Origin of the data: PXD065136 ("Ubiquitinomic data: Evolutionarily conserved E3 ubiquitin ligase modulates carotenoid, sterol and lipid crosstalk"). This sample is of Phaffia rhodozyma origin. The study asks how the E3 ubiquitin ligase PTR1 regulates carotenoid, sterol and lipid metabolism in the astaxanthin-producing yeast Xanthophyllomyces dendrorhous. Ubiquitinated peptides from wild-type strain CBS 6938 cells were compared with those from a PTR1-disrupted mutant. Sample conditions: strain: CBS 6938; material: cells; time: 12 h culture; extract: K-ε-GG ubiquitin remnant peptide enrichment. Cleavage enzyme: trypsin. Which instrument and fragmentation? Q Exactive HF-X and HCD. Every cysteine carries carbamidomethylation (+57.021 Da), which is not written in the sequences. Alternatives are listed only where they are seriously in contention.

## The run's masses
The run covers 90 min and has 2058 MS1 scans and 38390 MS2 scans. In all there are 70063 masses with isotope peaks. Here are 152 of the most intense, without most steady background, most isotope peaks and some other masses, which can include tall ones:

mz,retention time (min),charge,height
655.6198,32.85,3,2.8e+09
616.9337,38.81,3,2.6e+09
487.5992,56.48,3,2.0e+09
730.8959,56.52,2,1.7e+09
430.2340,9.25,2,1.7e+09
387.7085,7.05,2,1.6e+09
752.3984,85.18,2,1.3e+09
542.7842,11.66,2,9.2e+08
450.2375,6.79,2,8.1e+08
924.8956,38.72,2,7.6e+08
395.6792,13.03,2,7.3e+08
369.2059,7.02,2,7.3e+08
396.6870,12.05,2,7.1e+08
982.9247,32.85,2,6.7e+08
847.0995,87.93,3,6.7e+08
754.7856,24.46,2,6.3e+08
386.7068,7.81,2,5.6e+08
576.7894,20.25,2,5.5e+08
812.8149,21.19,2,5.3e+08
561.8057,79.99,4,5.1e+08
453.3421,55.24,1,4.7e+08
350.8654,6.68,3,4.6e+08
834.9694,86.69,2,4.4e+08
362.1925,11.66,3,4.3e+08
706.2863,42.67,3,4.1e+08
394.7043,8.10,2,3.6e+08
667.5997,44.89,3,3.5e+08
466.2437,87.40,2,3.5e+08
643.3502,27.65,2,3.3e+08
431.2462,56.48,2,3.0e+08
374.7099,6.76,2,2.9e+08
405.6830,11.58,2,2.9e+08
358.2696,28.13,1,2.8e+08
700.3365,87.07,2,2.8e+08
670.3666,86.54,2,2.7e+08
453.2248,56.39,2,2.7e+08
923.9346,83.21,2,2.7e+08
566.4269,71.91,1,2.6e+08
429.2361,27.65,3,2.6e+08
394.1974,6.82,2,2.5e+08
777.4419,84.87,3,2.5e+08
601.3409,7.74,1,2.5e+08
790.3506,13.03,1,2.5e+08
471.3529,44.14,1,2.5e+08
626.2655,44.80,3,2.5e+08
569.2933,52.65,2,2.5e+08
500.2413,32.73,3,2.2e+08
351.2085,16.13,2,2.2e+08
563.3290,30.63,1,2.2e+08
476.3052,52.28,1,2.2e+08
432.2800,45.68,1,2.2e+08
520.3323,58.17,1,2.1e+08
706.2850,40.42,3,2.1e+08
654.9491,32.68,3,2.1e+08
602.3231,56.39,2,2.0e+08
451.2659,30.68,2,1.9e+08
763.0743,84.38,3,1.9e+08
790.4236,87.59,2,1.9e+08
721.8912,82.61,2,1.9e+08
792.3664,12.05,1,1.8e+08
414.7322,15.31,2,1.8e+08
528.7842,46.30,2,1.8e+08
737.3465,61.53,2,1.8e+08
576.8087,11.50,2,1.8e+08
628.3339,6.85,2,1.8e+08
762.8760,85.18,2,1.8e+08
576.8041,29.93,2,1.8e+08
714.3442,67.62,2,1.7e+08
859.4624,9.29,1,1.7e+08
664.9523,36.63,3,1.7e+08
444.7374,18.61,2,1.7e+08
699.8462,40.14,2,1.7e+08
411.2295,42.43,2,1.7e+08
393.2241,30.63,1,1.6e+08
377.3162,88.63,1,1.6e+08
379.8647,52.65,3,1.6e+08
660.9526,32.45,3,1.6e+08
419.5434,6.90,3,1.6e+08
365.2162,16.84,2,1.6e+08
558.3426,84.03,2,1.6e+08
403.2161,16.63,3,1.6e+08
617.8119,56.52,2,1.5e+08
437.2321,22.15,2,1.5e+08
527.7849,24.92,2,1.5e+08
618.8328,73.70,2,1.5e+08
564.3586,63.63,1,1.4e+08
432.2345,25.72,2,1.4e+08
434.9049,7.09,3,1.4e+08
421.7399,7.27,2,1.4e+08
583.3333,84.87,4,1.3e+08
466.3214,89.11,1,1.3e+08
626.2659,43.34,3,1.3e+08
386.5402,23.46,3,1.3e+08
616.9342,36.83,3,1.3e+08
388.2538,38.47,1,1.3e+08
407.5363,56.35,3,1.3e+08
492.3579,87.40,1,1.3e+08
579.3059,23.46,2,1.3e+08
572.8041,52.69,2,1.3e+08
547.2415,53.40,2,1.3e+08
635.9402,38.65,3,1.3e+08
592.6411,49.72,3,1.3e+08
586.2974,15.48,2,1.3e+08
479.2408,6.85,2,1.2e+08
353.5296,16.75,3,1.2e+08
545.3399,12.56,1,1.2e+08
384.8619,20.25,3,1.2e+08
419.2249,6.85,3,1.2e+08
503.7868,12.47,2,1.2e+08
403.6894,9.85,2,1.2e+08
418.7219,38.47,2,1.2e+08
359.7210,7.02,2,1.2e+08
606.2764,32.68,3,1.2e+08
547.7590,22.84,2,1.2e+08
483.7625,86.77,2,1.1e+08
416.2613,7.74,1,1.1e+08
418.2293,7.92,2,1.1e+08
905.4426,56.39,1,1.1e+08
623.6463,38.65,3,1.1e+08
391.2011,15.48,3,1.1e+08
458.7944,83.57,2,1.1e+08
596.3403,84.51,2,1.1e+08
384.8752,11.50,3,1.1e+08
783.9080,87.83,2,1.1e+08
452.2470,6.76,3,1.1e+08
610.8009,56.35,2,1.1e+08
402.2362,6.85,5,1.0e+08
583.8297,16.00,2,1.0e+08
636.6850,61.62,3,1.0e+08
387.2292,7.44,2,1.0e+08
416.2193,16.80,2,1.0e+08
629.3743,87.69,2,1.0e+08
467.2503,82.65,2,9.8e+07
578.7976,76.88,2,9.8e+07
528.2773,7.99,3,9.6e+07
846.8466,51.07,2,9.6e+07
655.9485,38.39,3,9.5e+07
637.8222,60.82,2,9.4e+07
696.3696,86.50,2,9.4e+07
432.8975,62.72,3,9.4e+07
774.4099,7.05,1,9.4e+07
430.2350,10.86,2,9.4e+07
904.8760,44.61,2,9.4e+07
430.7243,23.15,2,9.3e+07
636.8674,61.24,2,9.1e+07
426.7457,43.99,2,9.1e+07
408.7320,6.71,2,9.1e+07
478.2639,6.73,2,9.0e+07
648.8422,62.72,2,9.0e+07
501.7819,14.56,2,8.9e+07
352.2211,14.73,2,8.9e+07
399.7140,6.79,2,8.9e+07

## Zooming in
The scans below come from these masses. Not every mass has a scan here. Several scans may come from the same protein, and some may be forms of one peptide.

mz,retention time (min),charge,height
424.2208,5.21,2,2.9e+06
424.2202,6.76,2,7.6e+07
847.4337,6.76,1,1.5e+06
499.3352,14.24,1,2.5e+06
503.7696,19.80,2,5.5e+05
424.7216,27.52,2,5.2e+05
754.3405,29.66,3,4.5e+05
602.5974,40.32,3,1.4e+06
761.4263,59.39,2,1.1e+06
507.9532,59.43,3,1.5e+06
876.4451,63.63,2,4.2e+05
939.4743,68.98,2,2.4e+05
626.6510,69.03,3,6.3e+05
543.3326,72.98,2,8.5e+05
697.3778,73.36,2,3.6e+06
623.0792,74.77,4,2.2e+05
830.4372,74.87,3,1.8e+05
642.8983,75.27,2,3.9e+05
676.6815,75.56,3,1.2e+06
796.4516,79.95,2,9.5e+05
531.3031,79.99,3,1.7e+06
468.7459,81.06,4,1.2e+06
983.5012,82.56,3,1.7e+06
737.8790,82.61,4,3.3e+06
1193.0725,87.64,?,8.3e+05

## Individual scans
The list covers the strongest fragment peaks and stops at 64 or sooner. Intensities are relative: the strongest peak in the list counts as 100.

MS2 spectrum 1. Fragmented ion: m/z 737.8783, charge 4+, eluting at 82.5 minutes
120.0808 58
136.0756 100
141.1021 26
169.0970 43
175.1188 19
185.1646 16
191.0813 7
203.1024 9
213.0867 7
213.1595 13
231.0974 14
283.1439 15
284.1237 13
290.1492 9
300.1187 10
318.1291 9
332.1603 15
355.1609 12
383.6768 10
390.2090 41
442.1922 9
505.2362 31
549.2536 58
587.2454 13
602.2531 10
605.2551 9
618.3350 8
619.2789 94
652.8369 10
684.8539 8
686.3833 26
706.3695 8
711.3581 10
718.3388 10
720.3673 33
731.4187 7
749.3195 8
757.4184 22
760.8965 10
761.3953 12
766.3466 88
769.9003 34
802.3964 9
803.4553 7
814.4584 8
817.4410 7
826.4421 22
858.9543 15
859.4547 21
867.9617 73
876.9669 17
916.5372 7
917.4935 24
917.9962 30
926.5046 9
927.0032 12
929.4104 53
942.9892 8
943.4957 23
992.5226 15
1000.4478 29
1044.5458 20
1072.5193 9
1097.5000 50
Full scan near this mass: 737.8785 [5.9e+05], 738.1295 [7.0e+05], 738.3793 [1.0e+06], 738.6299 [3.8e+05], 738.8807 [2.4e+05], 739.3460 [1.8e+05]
Proposed sequence: ETAASYLGKPVNHAVITVPAYFNDSQR - secure
Fragment annotation:
136.0756  imm. Y
619.2789  y5
766.3466  y6
867.9617  b17-18^2+
549.2536  y9^2+
120.0808  imm. F
929.4104  y7
1097.5000  y9
169.0970  int. PA
390.2090  y3
769.9003  b15^2+
720.3673  b14^2+
505.2362  y4
917.9962  b18-17^2+
1000.4478  y8
141.1021  int. PA-28
917.4935  b18-18^2+
826.4421  b16^2+
175.1188  y1
876.9669  b17^2+
185.1646  int. VI-28
332.1603  int. PAY
231.0974  b2
284.1237  b3-18
213.1595  int. VI
927.0032  b18^2+ 13C
761.3953  b15-17^2+
355.1609  b4-18
718.3388  b7-18
760.8965  b15-18^2+
711.3581  b14-18^2+
602.2531  y5-17
383.6768  y6^2+
442.1922  b5-18
605.2551  b6-18
926.5046  b18^2+
203.1024  a2
749.3195  y6-17
618.3350  int. PVNHAV
684.8539  b13^2+
213.0867  b2-18
817.4410  b16-18^2+

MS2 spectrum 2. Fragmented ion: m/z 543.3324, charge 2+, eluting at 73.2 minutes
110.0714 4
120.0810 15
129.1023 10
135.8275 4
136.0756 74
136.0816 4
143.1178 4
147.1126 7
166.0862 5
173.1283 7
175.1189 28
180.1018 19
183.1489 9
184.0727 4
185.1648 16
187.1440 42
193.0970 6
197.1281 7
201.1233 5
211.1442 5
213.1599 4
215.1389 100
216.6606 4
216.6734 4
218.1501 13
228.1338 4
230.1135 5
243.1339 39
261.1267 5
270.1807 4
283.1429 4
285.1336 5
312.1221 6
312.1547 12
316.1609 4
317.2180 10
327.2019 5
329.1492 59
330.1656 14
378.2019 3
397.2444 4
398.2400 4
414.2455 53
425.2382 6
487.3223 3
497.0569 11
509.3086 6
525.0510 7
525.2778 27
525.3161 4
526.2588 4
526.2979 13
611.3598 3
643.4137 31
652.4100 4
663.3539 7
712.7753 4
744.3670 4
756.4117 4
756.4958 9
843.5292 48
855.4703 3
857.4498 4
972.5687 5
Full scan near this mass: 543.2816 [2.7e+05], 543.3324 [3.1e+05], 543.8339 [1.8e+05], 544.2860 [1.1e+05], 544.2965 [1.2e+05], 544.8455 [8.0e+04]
Proposed sequence: LESLVGGLVAK - secure
Fragment annotation:
215.1389  a2
843.5292  y9
243.1339  b2
643.4137  y7
330.1656  b3
218.1501  y2
312.1547  b3-18
317.2180  y3
129.1023  y1-18
756.4958  y8
147.1126  y1
425.2382  b4-18
327.2019  int. LVGG
201.1233  y2-17
972.5687  y10
228.1338  int. GGL
270.1807  int. LVG
487.3223  y5

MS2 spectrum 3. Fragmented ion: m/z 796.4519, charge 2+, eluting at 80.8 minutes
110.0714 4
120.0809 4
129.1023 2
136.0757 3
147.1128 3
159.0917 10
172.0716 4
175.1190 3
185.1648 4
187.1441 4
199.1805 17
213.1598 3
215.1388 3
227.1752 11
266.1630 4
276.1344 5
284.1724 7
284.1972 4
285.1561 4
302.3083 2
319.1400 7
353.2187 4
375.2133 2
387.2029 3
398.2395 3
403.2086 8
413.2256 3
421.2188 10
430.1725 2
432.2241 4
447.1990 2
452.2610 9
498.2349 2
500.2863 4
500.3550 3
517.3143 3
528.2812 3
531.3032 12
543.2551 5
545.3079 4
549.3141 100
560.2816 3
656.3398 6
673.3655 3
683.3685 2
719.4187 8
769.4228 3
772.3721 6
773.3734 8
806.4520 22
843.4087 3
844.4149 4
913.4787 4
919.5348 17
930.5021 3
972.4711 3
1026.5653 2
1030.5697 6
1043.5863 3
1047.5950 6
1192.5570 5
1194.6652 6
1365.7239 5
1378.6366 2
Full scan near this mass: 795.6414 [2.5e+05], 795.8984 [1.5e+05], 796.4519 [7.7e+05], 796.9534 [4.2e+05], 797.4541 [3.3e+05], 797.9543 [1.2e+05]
Proposed sequence: LLGNFQLSGIPPAHK - secure
Fragment annotation:
549.3141  y5
806.4520  y8
199.1805  a2
919.5348  y9
227.1752  b2
452.2610  y4
719.4187  y7
403.2086  int. PPAH
284.1724  y2
319.1400  int. GNF
656.3398  b6-17
1194.6652  y11
1047.5950  y10
1030.5697  y10-17
1365.7239  y13
276.1344  int. FQ
545.3079  b5
432.2241  int. LGNF
110.0714  imm. H
120.0809  imm. F
284.1972  b3
285.1561  int. LGN
913.4787  b9-17
266.1630  y2-18
172.0716  int. GN
517.3143  a5
398.2395  b4
147.1128  y1
769.4228  b7-17
528.2812  b5-17
930.5021  b9
1043.5863  b10
673.3655  b6
1026.5653  b10-17
447.1990  int. GNFQ
129.1023  y1-18
683.3685  y13^2+

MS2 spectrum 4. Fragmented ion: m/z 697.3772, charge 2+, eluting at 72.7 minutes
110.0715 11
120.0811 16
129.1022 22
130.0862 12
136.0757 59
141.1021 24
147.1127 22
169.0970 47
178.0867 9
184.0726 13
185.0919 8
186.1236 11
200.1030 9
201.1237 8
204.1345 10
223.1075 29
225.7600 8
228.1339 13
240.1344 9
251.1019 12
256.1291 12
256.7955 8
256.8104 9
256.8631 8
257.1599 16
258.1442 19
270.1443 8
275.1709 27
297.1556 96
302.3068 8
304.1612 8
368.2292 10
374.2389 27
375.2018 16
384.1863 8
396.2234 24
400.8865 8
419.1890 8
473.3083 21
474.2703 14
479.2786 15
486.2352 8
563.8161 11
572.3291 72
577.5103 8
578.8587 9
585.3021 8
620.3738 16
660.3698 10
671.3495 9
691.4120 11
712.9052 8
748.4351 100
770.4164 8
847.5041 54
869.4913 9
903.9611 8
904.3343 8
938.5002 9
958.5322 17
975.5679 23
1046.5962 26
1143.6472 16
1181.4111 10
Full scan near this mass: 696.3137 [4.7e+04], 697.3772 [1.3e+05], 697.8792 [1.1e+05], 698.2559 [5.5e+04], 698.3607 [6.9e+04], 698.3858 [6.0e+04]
Proposed sequence: YSPAQVGAFVVQK - secure
Fragment annotation:
748.4351  y7
297.1556  int. PAQ
572.3291  y11^2+
136.0757  imm. Y
847.5041  y8
169.0970  int. PA
223.1075  a2
374.2389  y3
275.1709  y2
1046.5962  y10
396.2234  int. PAQV
141.1021  int. PA-28
975.5679  y9
147.1127  y1
129.1022  y1-18
473.3083  y4
258.1442  y2-17
958.5322  y9-17
1143.6472  y11
257.1599  y2-18
620.3738  y5
375.2018  int. VGAF
120.0811  imm. F
474.2703  int. FVVQ
228.1339  int. QV
130.0862  y1-17
251.1019  b2
256.1291  int. SPA
691.4120  y6
563.8161  y11-17^2+
200.1030  int. AQ
384.1863  int. SPAQ
185.0919  int. SP
419.1890  b4

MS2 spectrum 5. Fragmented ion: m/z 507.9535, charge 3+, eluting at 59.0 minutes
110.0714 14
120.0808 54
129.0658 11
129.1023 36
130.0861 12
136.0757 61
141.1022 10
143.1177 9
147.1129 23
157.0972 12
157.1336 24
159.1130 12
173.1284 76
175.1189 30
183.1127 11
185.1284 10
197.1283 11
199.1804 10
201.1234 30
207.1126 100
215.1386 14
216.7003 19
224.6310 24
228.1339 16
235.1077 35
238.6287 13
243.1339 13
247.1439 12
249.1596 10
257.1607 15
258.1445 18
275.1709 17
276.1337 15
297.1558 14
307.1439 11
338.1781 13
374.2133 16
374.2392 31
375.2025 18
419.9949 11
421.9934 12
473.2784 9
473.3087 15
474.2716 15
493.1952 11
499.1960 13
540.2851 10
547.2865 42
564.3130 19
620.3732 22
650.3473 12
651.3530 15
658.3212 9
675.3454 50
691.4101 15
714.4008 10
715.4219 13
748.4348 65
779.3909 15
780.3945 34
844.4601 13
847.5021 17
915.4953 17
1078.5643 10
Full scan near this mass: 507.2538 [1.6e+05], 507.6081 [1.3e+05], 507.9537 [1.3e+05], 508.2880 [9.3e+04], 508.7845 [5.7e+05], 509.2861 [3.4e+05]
Compared with scan 4, the neutral mass is about 128.10 Da heavier. Recurring here: that scan's y1, y2, y3, y4, y5, y6, y7 and y8. Moved by the same mass: that scan's b4 to 547.2865 (b5 here).
Proposed sequence: KYSPAQVGAFVVQK - secure
Fragment annotation:
748.4348  y7
136.0757  imm. Y
120.0808  imm. F
675.3454  b6
547.2865  b5
129.1023  y1-18
374.2392  y3
147.1129  y1
620.3732  y5
375.2025  int. VGAF
258.1445  y2-17
847.5021  y8
275.1709  y2
228.1339  int. VGA
474.2716  int. FVVQ
691.4101  y6
473.3087  y4
276.1337  int. GAF
257.1607  y2-18
297.1558  int. PAQ
238.6287  b4^2+
338.1781  b6^2+
130.0861  y1-17
658.3212  b6-17

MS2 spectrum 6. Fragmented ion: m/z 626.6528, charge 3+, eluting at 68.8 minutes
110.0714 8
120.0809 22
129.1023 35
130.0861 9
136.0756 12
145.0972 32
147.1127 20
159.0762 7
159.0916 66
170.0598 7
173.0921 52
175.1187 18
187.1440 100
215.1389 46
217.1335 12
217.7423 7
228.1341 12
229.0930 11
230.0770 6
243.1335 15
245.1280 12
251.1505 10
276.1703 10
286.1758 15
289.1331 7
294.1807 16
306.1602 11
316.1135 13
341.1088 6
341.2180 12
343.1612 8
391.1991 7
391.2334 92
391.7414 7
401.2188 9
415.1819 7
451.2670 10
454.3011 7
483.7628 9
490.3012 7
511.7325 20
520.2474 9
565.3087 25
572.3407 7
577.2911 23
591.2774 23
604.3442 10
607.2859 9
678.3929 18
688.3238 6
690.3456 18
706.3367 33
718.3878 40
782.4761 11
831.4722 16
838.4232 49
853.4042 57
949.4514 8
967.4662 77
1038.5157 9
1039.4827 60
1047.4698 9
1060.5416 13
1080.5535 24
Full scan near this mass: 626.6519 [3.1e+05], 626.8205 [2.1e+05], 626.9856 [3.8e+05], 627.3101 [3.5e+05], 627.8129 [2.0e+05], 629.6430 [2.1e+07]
Proposed sequence: FKDAEVQNDINNVPFK - secure
Fragment annotation:
391.2334  y3
718.3878  y6
129.1023  y1-18
591.2774  b5
120.0809  imm. F
147.1127  y1
690.3456  b6
294.1807  y2
831.4722  y7
316.1135  int. DAE
1060.5416  y9
276.1703  b2
604.3442  y5
1047.4698  b9
130.0861  y1-17
343.1612  int. NDI
415.1819  int. DAEV
490.3012  y4
391.1991  b3
Probably mixed in: TAIECINYLR [z=2] - b2 173.0921, y1 175.1187, b3 286.1758, y3 451.2670, y4 565.3087, y5 678.3929, y6 838.4232, y7 967.4662, y8 1080.5535

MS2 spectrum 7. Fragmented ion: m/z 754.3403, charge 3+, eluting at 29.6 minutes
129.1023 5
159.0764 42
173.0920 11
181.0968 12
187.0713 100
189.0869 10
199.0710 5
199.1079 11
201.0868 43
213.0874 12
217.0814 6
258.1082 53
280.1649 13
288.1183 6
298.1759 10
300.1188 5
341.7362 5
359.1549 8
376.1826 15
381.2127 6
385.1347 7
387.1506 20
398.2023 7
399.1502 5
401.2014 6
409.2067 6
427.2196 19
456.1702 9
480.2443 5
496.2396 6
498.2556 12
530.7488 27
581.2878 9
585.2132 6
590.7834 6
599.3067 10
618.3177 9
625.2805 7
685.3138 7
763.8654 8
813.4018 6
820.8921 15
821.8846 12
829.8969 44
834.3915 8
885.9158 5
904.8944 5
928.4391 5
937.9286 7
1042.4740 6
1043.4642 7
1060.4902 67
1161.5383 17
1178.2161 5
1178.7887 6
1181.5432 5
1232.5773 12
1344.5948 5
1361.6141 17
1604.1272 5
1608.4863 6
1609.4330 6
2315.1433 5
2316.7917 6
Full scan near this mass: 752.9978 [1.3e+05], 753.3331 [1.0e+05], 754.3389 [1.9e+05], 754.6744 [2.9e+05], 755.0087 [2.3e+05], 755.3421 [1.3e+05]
Proposed sequence: DAAESEPTVEATPESEK[GG]KDN - secure
Fragment annotation:
187.0713  b2
1060.4902  y8
258.1082  b3
829.8969  y14^2+
201.0868  int. AE
159.0764  a2
530.7488  y8^2+
387.1506  b4
427.2196  int. EPTV
1361.6141  y11
1161.5383  y9
376.1826  y3
820.8921  y14-18^2+
280.1649  int. PTV-18
1232.5773  y10
181.0968  int. PT-18
498.2556  int. PTVEA
173.0920  int. AT
199.1079  int. PT
298.1759  int. PTV
189.0869  int. ES-28
599.3067  int. PTVEAT
618.3177  y4
456.1702  b5-18
359.1549  y3-17
834.3915  y6
1043.4642  y8-17
685.3138  int. PESEK[GG]
937.9286  y16^2+
1042.4740  y8-18
288.1183  int. AES
401.2014  int. TVEA
217.0814  int. ES
585.2132  b6-18
1344.5948  y11-17
199.0710  int. ES-18

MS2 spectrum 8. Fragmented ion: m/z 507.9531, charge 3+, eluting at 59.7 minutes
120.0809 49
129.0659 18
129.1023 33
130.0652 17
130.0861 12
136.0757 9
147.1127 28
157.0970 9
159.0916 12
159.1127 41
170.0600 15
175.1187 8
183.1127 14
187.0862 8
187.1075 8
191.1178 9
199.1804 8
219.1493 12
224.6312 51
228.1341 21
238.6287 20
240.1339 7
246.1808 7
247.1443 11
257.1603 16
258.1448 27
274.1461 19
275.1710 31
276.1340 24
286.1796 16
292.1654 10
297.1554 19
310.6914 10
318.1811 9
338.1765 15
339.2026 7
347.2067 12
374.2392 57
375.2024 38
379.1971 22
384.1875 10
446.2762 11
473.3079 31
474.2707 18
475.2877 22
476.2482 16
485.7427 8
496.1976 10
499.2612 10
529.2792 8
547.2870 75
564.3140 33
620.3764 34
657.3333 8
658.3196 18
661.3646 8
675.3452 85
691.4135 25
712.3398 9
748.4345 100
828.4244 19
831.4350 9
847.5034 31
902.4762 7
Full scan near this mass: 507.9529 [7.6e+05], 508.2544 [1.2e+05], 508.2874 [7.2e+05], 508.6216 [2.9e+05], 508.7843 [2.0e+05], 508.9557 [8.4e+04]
The same precursor as scan 5. The peaks in common include that scan's y1, y2, y3, y4, y5, y6, y7 and y8.
Proposed sequence: KYSPAQVGAFVVQK - secure
Fragment annotation:
748.4345  y7
675.3452  b6
547.2870  b5
374.2392  y3
120.0809  imm. F
375.2024  int. VGAF
620.3764  y5
129.1023  y1-18
847.5034  y8
473.3079  y4
275.1710  y2
147.1127  y1
258.1448  y2-17
691.4135  y6
276.1340  int. GAF
379.1971  b3
228.1341  int. QV
238.6287  b4^2+
297.1554  int. PAQ
274.1461  b5^2+
658.3196  b6-17
474.2707  int. FVVQ
129.0659  int. GA
257.1603  y2-18
476.2482  b4
338.1765  b6^2+
130.0861  y1-17
219.1493  int. FV-28
247.1443  int. FV
292.1654  b2
384.1875  int. SPAQ
310.6914  y5^2+
831.4350  b8
136.0757  imm. Y
318.1811  int. AFV
157.0970  int. VG
657.3333  b6-18
529.2792  b5-18
902.4762  b9

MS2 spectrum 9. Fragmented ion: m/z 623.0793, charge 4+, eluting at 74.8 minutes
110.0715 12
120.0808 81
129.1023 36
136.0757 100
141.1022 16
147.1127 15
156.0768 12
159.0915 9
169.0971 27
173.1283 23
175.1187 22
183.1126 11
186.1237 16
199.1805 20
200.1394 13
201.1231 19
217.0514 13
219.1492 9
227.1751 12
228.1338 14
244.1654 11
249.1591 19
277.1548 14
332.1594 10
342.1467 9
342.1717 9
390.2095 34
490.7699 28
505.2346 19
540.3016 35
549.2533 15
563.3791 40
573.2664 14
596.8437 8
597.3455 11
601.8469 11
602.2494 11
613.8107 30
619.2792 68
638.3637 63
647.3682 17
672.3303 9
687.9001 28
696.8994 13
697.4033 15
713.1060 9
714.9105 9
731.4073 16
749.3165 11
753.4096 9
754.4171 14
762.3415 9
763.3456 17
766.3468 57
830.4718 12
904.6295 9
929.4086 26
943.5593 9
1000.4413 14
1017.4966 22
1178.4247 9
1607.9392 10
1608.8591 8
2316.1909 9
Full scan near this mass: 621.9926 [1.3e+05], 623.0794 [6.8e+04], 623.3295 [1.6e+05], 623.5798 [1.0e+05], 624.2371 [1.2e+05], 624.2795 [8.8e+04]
Against scan 1, this peptide measures about 459.20 Da lighter. Shared peaks include scan 1's y1, y3, y4, y5, y6, y7, y8 and y9^2+. Moved by the same mass, divided by the ion's charge: that scan's b14^2+ to 490.7699 (b9^2+ here), b15^2+ to 540.3016 (b10^2+ here), b16^2+ to 596.8437 (b11^2+ here), b17^2+ to 647.3682 (b12^2+ here), b18^2+ to 696.8994 (b13^2+ here).
Proposed sequence: YLGKPVNHAVITVPAYFNDSQR - secure
Fragment annotation:
136.0757  imm. Y
120.0808  imm. F
619.2792  y5
638.3637  b12-18^2+
766.3468  y6
540.3016  b10^2+
390.2095  y3
687.9001  b13-18^2+
490.7699  b9^2+
169.0971  int. PA
929.4086  y7
173.1283  int. TV-28
175.1187  y1
249.1591  a2
201.1231  int. TV
505.2346  y4
647.3682  b12^2+
186.1237  int. GK
141.1022  int. PA-28
549.2533  y9^2+
697.4033  b13^2+ 13C
1000.4413  y8
277.1548  b2
754.4171  b7-18
696.8994  b13^2+
110.0715  imm. H
602.2494  y5-17
183.1126  int. TV-18
597.3455  b11^2+ 13C
749.3165  y6-17
332.1594  int. PAY
596.8437  b11^2+

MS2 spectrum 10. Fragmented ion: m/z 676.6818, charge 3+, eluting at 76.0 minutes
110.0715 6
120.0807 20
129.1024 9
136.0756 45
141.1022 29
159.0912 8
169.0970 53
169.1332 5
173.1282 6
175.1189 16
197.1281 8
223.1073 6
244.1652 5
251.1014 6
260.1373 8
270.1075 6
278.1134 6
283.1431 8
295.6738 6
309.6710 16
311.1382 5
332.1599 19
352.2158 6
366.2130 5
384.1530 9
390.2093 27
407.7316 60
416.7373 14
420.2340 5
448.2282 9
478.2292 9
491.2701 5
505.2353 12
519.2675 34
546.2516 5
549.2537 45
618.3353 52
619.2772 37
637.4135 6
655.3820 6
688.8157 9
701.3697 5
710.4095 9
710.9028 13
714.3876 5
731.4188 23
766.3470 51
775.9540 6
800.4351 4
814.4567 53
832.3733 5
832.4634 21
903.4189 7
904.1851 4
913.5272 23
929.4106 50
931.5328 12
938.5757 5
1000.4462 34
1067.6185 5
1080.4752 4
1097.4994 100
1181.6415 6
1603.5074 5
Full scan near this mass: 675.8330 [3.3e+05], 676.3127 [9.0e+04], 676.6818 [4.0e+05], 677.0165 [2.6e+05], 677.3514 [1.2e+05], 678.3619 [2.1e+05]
Against scan 9, this peptide measures about 461.26 Da lighter. The peaks in common include that scan's y1, y3, y4, y5, y6, y7, y8 and y9^2+. Shifted by that mass, divided by the ion's charge: scan 9's b9^2+ to 260.1373 (b5^2+ here), b10^2+ to 309.6710 (b6^2+ here), b11^2+ to 366.2130 (b7^2+ here), b12^2+ to 416.7373 (b8^2+ here).
Proposed sequence: PVNHAVITVPAYFNDSQR - secure
Fragment annotation:
1097.4994  y9
407.7316  b8-18^2+
814.4567  b8-18
169.0970  int. PA
618.3353  b6
766.3470  y6
929.4106  y7
549.2537  y9^2+
136.0756  imm. Y
619.2772  y5
519.2675  b5
1000.4462  y8
141.1022  int. PA-28
390.2093  y3
913.5272  b9-18
731.4188  b7
832.4634  b8
120.0807  imm. F
332.1599  int. PAY
175.1189  y1
309.6710  b6^2+
416.7373  b8^2+
505.2353  y4
931.5328  b9
448.2282  b4
197.1281  b2
283.1431  int. YF-28
260.1373  b5^2+
110.0715  imm. H
420.2340  a4
169.1332  a2
714.3876  b7-17
311.1382  int. YF
491.2701  a5
366.2130  b7^2+
1080.4752  y9-17

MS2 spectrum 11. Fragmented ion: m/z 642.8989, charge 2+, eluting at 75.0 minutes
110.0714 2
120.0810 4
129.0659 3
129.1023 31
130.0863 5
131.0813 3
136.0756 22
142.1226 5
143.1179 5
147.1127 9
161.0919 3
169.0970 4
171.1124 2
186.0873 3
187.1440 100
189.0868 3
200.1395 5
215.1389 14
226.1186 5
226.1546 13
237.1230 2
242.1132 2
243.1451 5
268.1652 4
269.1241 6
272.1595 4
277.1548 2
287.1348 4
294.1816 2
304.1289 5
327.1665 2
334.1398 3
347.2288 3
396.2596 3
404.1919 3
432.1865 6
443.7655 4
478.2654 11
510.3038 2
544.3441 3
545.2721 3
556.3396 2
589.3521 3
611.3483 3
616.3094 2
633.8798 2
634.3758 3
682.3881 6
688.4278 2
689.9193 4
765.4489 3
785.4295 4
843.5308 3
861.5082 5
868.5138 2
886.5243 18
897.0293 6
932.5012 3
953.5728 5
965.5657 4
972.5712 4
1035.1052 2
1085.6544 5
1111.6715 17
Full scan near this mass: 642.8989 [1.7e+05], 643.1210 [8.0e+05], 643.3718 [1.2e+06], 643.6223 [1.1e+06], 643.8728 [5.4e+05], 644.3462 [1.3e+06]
Compared with scan 2, the neutral mass is about 199.13 Da heavier. Shared peaks include that scan's y1, y9 and y10.
Proposed sequence: AKLESLVGGLVAK - favoured
Fragment annotation:
129.1023  y1-18
147.1127  y1
200.1395  b2
130.0863  y1-17
1085.6544  y11
972.5712  y10
843.5308  y9
544.3441  y6

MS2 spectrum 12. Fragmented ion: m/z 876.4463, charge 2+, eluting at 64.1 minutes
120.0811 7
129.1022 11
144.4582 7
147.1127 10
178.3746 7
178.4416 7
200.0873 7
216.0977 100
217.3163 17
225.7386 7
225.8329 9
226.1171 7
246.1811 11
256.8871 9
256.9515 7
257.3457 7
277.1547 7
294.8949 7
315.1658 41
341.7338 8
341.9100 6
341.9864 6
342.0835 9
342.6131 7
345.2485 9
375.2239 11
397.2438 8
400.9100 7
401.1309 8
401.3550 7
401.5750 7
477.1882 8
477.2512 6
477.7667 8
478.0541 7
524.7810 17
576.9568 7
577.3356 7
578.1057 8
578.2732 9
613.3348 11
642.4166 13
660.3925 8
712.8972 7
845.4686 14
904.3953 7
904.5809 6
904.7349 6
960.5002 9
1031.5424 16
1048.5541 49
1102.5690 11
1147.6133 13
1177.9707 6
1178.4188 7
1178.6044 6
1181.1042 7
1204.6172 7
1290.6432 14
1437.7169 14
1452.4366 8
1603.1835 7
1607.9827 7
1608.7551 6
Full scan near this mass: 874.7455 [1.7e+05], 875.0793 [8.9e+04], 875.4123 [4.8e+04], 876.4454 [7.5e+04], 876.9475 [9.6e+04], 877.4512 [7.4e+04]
Proposed sequence: SQVFSTAADGQTAIEVK - secure
Fragment annotation:
216.0977  b2
315.1658  b3
1031.5424  y10
1290.6432  y13
845.4686  y8
1437.7169  y14
375.2239  y3
246.1811  y2
1102.5690  y11
129.1022  y1-18
147.1127  y1
960.5002  y9
660.3925  y6
120.0811  imm. F

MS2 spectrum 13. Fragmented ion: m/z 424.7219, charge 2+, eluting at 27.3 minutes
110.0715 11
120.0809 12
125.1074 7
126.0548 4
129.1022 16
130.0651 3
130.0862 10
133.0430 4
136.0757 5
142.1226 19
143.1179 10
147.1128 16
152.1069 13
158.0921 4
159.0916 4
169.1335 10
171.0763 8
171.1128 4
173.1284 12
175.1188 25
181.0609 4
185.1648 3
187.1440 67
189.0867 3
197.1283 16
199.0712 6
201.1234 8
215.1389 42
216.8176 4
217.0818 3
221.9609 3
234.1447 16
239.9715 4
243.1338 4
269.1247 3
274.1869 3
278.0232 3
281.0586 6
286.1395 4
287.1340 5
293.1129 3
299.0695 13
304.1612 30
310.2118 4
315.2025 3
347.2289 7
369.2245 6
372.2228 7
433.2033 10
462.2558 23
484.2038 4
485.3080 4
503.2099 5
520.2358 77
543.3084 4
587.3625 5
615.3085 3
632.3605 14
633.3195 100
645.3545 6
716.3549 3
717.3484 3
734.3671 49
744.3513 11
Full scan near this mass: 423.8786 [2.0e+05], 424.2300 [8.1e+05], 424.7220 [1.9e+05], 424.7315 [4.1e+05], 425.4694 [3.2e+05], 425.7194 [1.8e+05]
Proposed sequence: ESGLDLSK - probable
Fragment annotation:
462.2558  y4
129.1022  y1-18
234.1447  y2
147.1128  y1
632.3605  y6
130.0862  y1-17
347.2289  y3
199.0712  b2-18
484.2038  b5-18
189.0867  a2
217.0818  b2

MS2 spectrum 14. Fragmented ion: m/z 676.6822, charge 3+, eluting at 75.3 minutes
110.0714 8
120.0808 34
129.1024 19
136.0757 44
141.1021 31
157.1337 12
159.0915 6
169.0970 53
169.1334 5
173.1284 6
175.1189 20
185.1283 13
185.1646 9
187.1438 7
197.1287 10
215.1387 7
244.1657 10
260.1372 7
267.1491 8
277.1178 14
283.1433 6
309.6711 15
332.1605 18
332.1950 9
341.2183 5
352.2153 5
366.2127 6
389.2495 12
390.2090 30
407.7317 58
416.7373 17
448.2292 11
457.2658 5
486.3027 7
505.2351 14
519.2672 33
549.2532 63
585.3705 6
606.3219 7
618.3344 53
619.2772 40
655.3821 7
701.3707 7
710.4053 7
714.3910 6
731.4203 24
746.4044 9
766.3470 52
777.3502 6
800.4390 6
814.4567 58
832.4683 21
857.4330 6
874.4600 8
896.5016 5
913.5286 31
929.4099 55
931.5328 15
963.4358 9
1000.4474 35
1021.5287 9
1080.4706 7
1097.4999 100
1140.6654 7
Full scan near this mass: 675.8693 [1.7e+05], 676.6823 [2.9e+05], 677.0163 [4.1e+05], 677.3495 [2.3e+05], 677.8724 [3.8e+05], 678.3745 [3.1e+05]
The same precursor as scan 10. Shared peaks include scan 10's y3, y4, y5, y6, y7, y8, y9 and y9^2+.
Proposed sequence: PVNHAVITVPAYFNDSQR - secure
Fragment annotation:
1097.4999  y9
549.2532  y9^2+
407.7317  b8-18^2+
814.4567  b8-18
929.4099  y7
169.0970  int. PA
618.3344  b6
766.3470  y6
136.0757  imm. Y
619.2772  y5
1000.4474  y8
120.0808  imm. F
519.2672  b5
913.5286  b9-18
141.1021  int. PA-28
390.2090  y3
731.4203  b7
832.4683  b8
175.1189  y1
332.1605  int. PAY
416.7373  b8^2+
931.5328  b9
309.6711  b6^2+
505.2351  y4
448.2292  b4
197.1287  b2
110.0714  imm. H
215.1387  int. IT
1080.4706  y9-17
187.1438  int. IT-28
260.1372  b5^2+
714.3910  b7-17
366.2127  b7^2+
169.1334  a2
457.2658  b9-18^2+

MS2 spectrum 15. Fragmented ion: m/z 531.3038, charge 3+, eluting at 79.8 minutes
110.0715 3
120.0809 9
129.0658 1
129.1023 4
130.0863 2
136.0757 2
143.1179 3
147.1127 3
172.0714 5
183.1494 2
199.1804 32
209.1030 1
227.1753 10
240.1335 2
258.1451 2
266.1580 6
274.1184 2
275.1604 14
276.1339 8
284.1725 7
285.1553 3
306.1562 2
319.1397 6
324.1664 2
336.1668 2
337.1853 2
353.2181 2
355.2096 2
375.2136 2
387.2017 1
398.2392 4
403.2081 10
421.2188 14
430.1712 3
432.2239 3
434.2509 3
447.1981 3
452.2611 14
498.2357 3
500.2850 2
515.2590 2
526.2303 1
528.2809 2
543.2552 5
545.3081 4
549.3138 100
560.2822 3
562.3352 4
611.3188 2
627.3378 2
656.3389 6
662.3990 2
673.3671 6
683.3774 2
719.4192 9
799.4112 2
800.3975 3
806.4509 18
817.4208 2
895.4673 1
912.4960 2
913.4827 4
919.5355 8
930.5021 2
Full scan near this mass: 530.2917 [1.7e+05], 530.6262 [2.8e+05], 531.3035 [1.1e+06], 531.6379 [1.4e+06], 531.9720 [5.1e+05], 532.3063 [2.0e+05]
Same neutral mass as scan 3, at another charge. Recurring here: that scan's b9, y1, y2, y4, y5, y7, y8 and y9.
Proposed sequence: LLGNFQLSGIPPAHK - secure
Fragment annotation:
549.3138  y5
199.1804  a2
806.4509  y8
452.2611  y4
275.1604  y5^2+
403.2081  int. PPAH
227.1753  b2
719.4192  y7
120.0809  imm. F
919.5355  y9
276.1339  int. FQ
284.1725  y2
673.3671  b6
319.1397  int. GNF
656.3389  b6-17
172.0714  int. GN
398.2392  b4
913.4827  b9-17
545.3081  b5
129.1023  y1-18
147.1127  y1
285.1553  int. LGN
447.1981  int. GNFQ
110.0715  imm. H
434.2509  y4-18
432.2239  int. LGNF
930.5021  b9
912.4960  b9-18
306.1562  int. PAH
662.3990  y6
355.2096  y3
240.1335  int. LSG-18
258.1451  int. LSG
528.2809  b5-17
130.0863  y1-17
209.1030  int. AH

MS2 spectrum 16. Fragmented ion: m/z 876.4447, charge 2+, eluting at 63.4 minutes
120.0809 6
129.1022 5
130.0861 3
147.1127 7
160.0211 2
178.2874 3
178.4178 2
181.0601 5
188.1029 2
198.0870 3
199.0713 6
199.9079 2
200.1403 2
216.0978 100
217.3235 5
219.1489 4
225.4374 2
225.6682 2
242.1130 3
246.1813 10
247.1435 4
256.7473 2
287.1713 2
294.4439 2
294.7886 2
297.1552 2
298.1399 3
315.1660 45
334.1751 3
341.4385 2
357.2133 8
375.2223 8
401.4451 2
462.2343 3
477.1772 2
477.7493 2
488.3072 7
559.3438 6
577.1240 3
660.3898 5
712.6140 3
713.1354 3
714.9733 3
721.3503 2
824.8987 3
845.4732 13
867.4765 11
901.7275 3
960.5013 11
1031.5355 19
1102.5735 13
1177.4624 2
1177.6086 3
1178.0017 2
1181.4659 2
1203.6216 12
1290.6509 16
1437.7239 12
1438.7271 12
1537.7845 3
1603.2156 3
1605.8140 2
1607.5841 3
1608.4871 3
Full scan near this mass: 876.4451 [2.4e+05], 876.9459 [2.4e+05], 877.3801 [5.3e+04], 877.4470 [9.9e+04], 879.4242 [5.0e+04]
Same precursor as scan 12. Recurring here: scan 12's y3, y6, y8, y9, y10, y11, y13 and y14.
Proposed sequence: SQVFSTAADGQTAIEVK - secure
Fragment annotation:
216.0978  b2
315.1660  b3
1031.5355  y10
1290.6509  y13
1102.5735  y11
845.4732  y8
1438.7271  y14 13C
1437.7239  y14
1203.6216  y12
960.5013  y9
246.1813  y2
357.2133  y3-18
375.2223  y3
147.1127  y1
488.3072  y4
120.0809  imm. F
559.3438  y5
199.0713  b2-17
660.3898  y6
129.1022  y1-18
219.1489  int. VF-28
247.1435  int. VF
334.1751  int. VFS
130.0861  y1-17
462.2343  b4
298.1399  b3-17
198.0870  b2-18
721.3503  b7
287.1713  a3
188.1029  a2
297.1552  b3-18

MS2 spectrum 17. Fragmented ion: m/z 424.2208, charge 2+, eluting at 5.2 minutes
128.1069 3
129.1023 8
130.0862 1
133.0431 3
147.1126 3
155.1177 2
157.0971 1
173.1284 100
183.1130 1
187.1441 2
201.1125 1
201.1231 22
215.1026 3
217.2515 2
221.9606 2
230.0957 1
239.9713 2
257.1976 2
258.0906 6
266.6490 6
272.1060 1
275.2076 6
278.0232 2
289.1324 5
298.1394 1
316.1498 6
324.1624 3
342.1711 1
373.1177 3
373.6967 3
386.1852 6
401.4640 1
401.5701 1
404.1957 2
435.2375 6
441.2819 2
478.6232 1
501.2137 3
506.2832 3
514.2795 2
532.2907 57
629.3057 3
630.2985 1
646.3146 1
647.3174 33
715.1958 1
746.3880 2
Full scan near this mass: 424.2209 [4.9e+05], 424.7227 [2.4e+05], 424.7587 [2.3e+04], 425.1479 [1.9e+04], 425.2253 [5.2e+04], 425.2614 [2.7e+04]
Proposed sequence: TVDPCKK - secure
Fragment annotation:
173.1284  a2
532.2907  y4
647.3174  y5
201.1231  b2
129.1023  y1-18
435.2375  y3
266.6490  y4^2+
386.1852  int. PCK
275.2076  y2
258.0906  int. PC
316.1498  b3
289.1324  int. CK
324.1624  y5^2+
373.6967  y6^2+
373.1177  int. DPC
629.3057  y5-18
133.0431  imm. C(cam)
501.2137  int. DPCK
215.1026  int. VD
147.1126  y1
746.3880  y6
514.2795  y4-18
257.1976  y2-18
183.1130  b2-18
230.0957  int. PC-28
130.0862  y1-17
298.1394  b3-18

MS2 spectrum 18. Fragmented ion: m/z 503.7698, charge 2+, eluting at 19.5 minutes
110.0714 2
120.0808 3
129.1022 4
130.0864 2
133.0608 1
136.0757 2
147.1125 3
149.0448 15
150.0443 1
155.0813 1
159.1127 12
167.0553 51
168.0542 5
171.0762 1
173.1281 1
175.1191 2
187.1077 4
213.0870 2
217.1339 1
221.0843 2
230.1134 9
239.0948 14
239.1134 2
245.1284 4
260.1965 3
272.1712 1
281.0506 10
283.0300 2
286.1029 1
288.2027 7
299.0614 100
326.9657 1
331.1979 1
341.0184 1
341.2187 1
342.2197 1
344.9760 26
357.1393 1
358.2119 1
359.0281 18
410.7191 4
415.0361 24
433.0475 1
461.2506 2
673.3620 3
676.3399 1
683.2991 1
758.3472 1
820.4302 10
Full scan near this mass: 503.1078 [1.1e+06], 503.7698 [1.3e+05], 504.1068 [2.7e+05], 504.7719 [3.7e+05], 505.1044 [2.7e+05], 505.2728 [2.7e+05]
Proposed sequence: SVFGREPSK - probable
Fragment annotation:
159.1127  a2
820.4302  y7
129.1022  y1-18
410.7191  y7^2+
187.1077  b2
120.0808  imm. F
147.1125  y1
673.3620  y6
130.0864  y1-17
676.3399  b6
331.1979  y3

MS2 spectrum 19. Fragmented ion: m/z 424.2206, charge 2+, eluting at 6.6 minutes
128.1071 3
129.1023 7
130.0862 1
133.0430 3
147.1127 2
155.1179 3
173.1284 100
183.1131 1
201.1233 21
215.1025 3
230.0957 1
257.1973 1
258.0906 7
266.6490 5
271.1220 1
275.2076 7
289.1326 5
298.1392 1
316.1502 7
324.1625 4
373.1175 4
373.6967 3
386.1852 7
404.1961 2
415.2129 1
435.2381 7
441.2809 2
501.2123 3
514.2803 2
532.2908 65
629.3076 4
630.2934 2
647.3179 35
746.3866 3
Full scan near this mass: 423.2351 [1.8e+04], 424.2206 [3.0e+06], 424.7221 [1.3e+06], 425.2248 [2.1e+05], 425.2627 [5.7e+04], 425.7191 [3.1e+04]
The same precursor as scan 17. Shared peaks include scan 17's y2, y3, y4, y4^2+, y5, y5^2+, y6 and y6^2+.
Proposed sequence: TVDPCKK - secure
Fragment annotation:
173.1284  a2
532.2908  y4
647.3179  y5
201.1233  b2
275.2076  y2
258.0906  int. PC
386.1852  int. PCK
316.1502  b3
129.1023  y1-18
435.2381  y3
266.6490  y4^2+
289.1326  int. CK
373.1175  int. DPC
629.3076  y5-18
324.1625  y5^2+
373.6967  y6^2+
215.1025  int. VD
501.2123  int. DPCK
746.3866  y6
133.0430  imm. C(cam)
147.1127  y1
630.2934  y5-17
514.2803  y4-18
230.0957  int. PC-28
257.1973  y2-18
183.1131  b2-18
130.0862  y1-17
298.1392  b3-18
415.2129  parent-18^2+

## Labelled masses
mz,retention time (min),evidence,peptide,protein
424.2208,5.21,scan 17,TVDPCKK,"Iron-sulfur cluster biogenesis chaperone, mitochondrial (A0A0F7SJ87)"
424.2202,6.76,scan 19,TVDPCKK,"Iron-sulfur cluster biogenesis chaperone, mitochondrial (A0A0F7SJ87)"
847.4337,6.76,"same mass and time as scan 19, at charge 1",TVDPCKK,"Iron-sulfur cluster biogenesis chaperone, mitochondrial (A0A0F7SJ87)"
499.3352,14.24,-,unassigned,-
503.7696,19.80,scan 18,SVFGREPSK,"Iron-sulfur cluster biogenesis chaperone, mitochondrial (A0A0F7SJ87)"
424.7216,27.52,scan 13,ESGLDLSK,"Iron-sulfur cluster biogenesis chaperone, mitochondrial (A0A0F7SJ87)"
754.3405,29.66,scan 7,DAAESEPTVEATPESEK[GG]KDN,"Iron-sulfur cluster biogenesis chaperone, mitochondrial (A0A0F7SJ87)"
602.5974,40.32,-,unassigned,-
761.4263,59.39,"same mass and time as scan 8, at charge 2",KYSPAQVGAFVVQK,"Iron-sulfur cluster biogenesis chaperone, mitochondrial (A0A0F7SJ87)"
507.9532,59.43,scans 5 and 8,KYSPAQVGAFVVQK,"Iron-sulfur cluster biogenesis chaperone, mitochondrial (A0A0F7SJ87)"
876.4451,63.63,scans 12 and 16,SQVFSTAADGQTAIEVK,"Iron-sulfur cluster biogenesis chaperone, mitochondrial (A0A0F7SJ87)"
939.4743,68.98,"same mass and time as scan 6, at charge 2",FKDAEVQNDINNVPFK,"Iron-sulfur cluster biogenesis chaperone, mitochondrial (A0A0F7SJ87)"
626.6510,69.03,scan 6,FKDAEVQNDINNVPFK,"Iron-sulfur cluster biogenesis chaperone, mitochondrial (A0A0F7SJ87)"
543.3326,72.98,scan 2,LESLVGGLVAK,"Iron-sulfur cluster biogenesis chaperone, mitochondrial (A0A0F7SJ87)"
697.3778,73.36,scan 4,YSPAQVGAFVVQK,"Iron-sulfur cluster biogenesis chaperone, mitochondrial (A0A0F7SJ87)"
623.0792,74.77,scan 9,YLGKPVNHAVITVPAYFNDSQR,"Iron-sulfur cluster biogenesis chaperone, mitochondrial (A0A0F7SJ87)"
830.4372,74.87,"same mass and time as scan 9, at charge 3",YLGKPVNHAVITVPAYFNDSQR,"Iron-sulfur cluster biogenesis chaperone, mitochondrial (A0A0F7SJ87)"
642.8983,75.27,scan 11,AKLESLVGGLVAK (uncertain),"Iron-sulfur cluster biogenesis chaperone, mitochondrial (A0A0F7SJ87), if the peptide is right"
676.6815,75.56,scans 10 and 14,PVNHAVITVPAYFNDSQR,"Iron-sulfur cluster biogenesis chaperone, mitochondrial (A0A0F7SJ87)"
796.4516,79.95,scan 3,LLGNFQLSGIPPAHK,"Iron-sulfur cluster biogenesis chaperone, mitochondrial (A0A0F7SJ87)"
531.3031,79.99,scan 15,LLGNFQLSGIPPAHK,"Iron-sulfur cluster biogenesis chaperone, mitochondrial (A0A0F7SJ87)"
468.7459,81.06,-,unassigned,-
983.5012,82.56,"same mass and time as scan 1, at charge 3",ETAASYLGKPVNHAVITVPAYFNDSQR,"Iron-sulfur cluster biogenesis chaperone, mitochondrial (A0A0F7SJ87)"
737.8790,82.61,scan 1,ETAASYLGKPVNHAVITVPAYFNDSQR,"Iron-sulfur cluster biogenesis chaperone, mitochondrial (A0A0F7SJ87)"
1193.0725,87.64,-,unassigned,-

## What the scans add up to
- Scans 1, 2, 3, 4, 5, 6, 7, 8, 9, 10, 12, 13, 14, 15, 16, 17, 18 and 19: 13 peptides of Iron-sulfur cluster biogenesis chaperone, mitochondrial (A0A0F7SJ87, Phaffia rhodozyma). These scans cover residues 83-98, 115-128, 131-157, 248-255, 306-323, 356-364, 424-440, 454-468 and 616-635 of its 635 residues. Scan 11 may belong here too.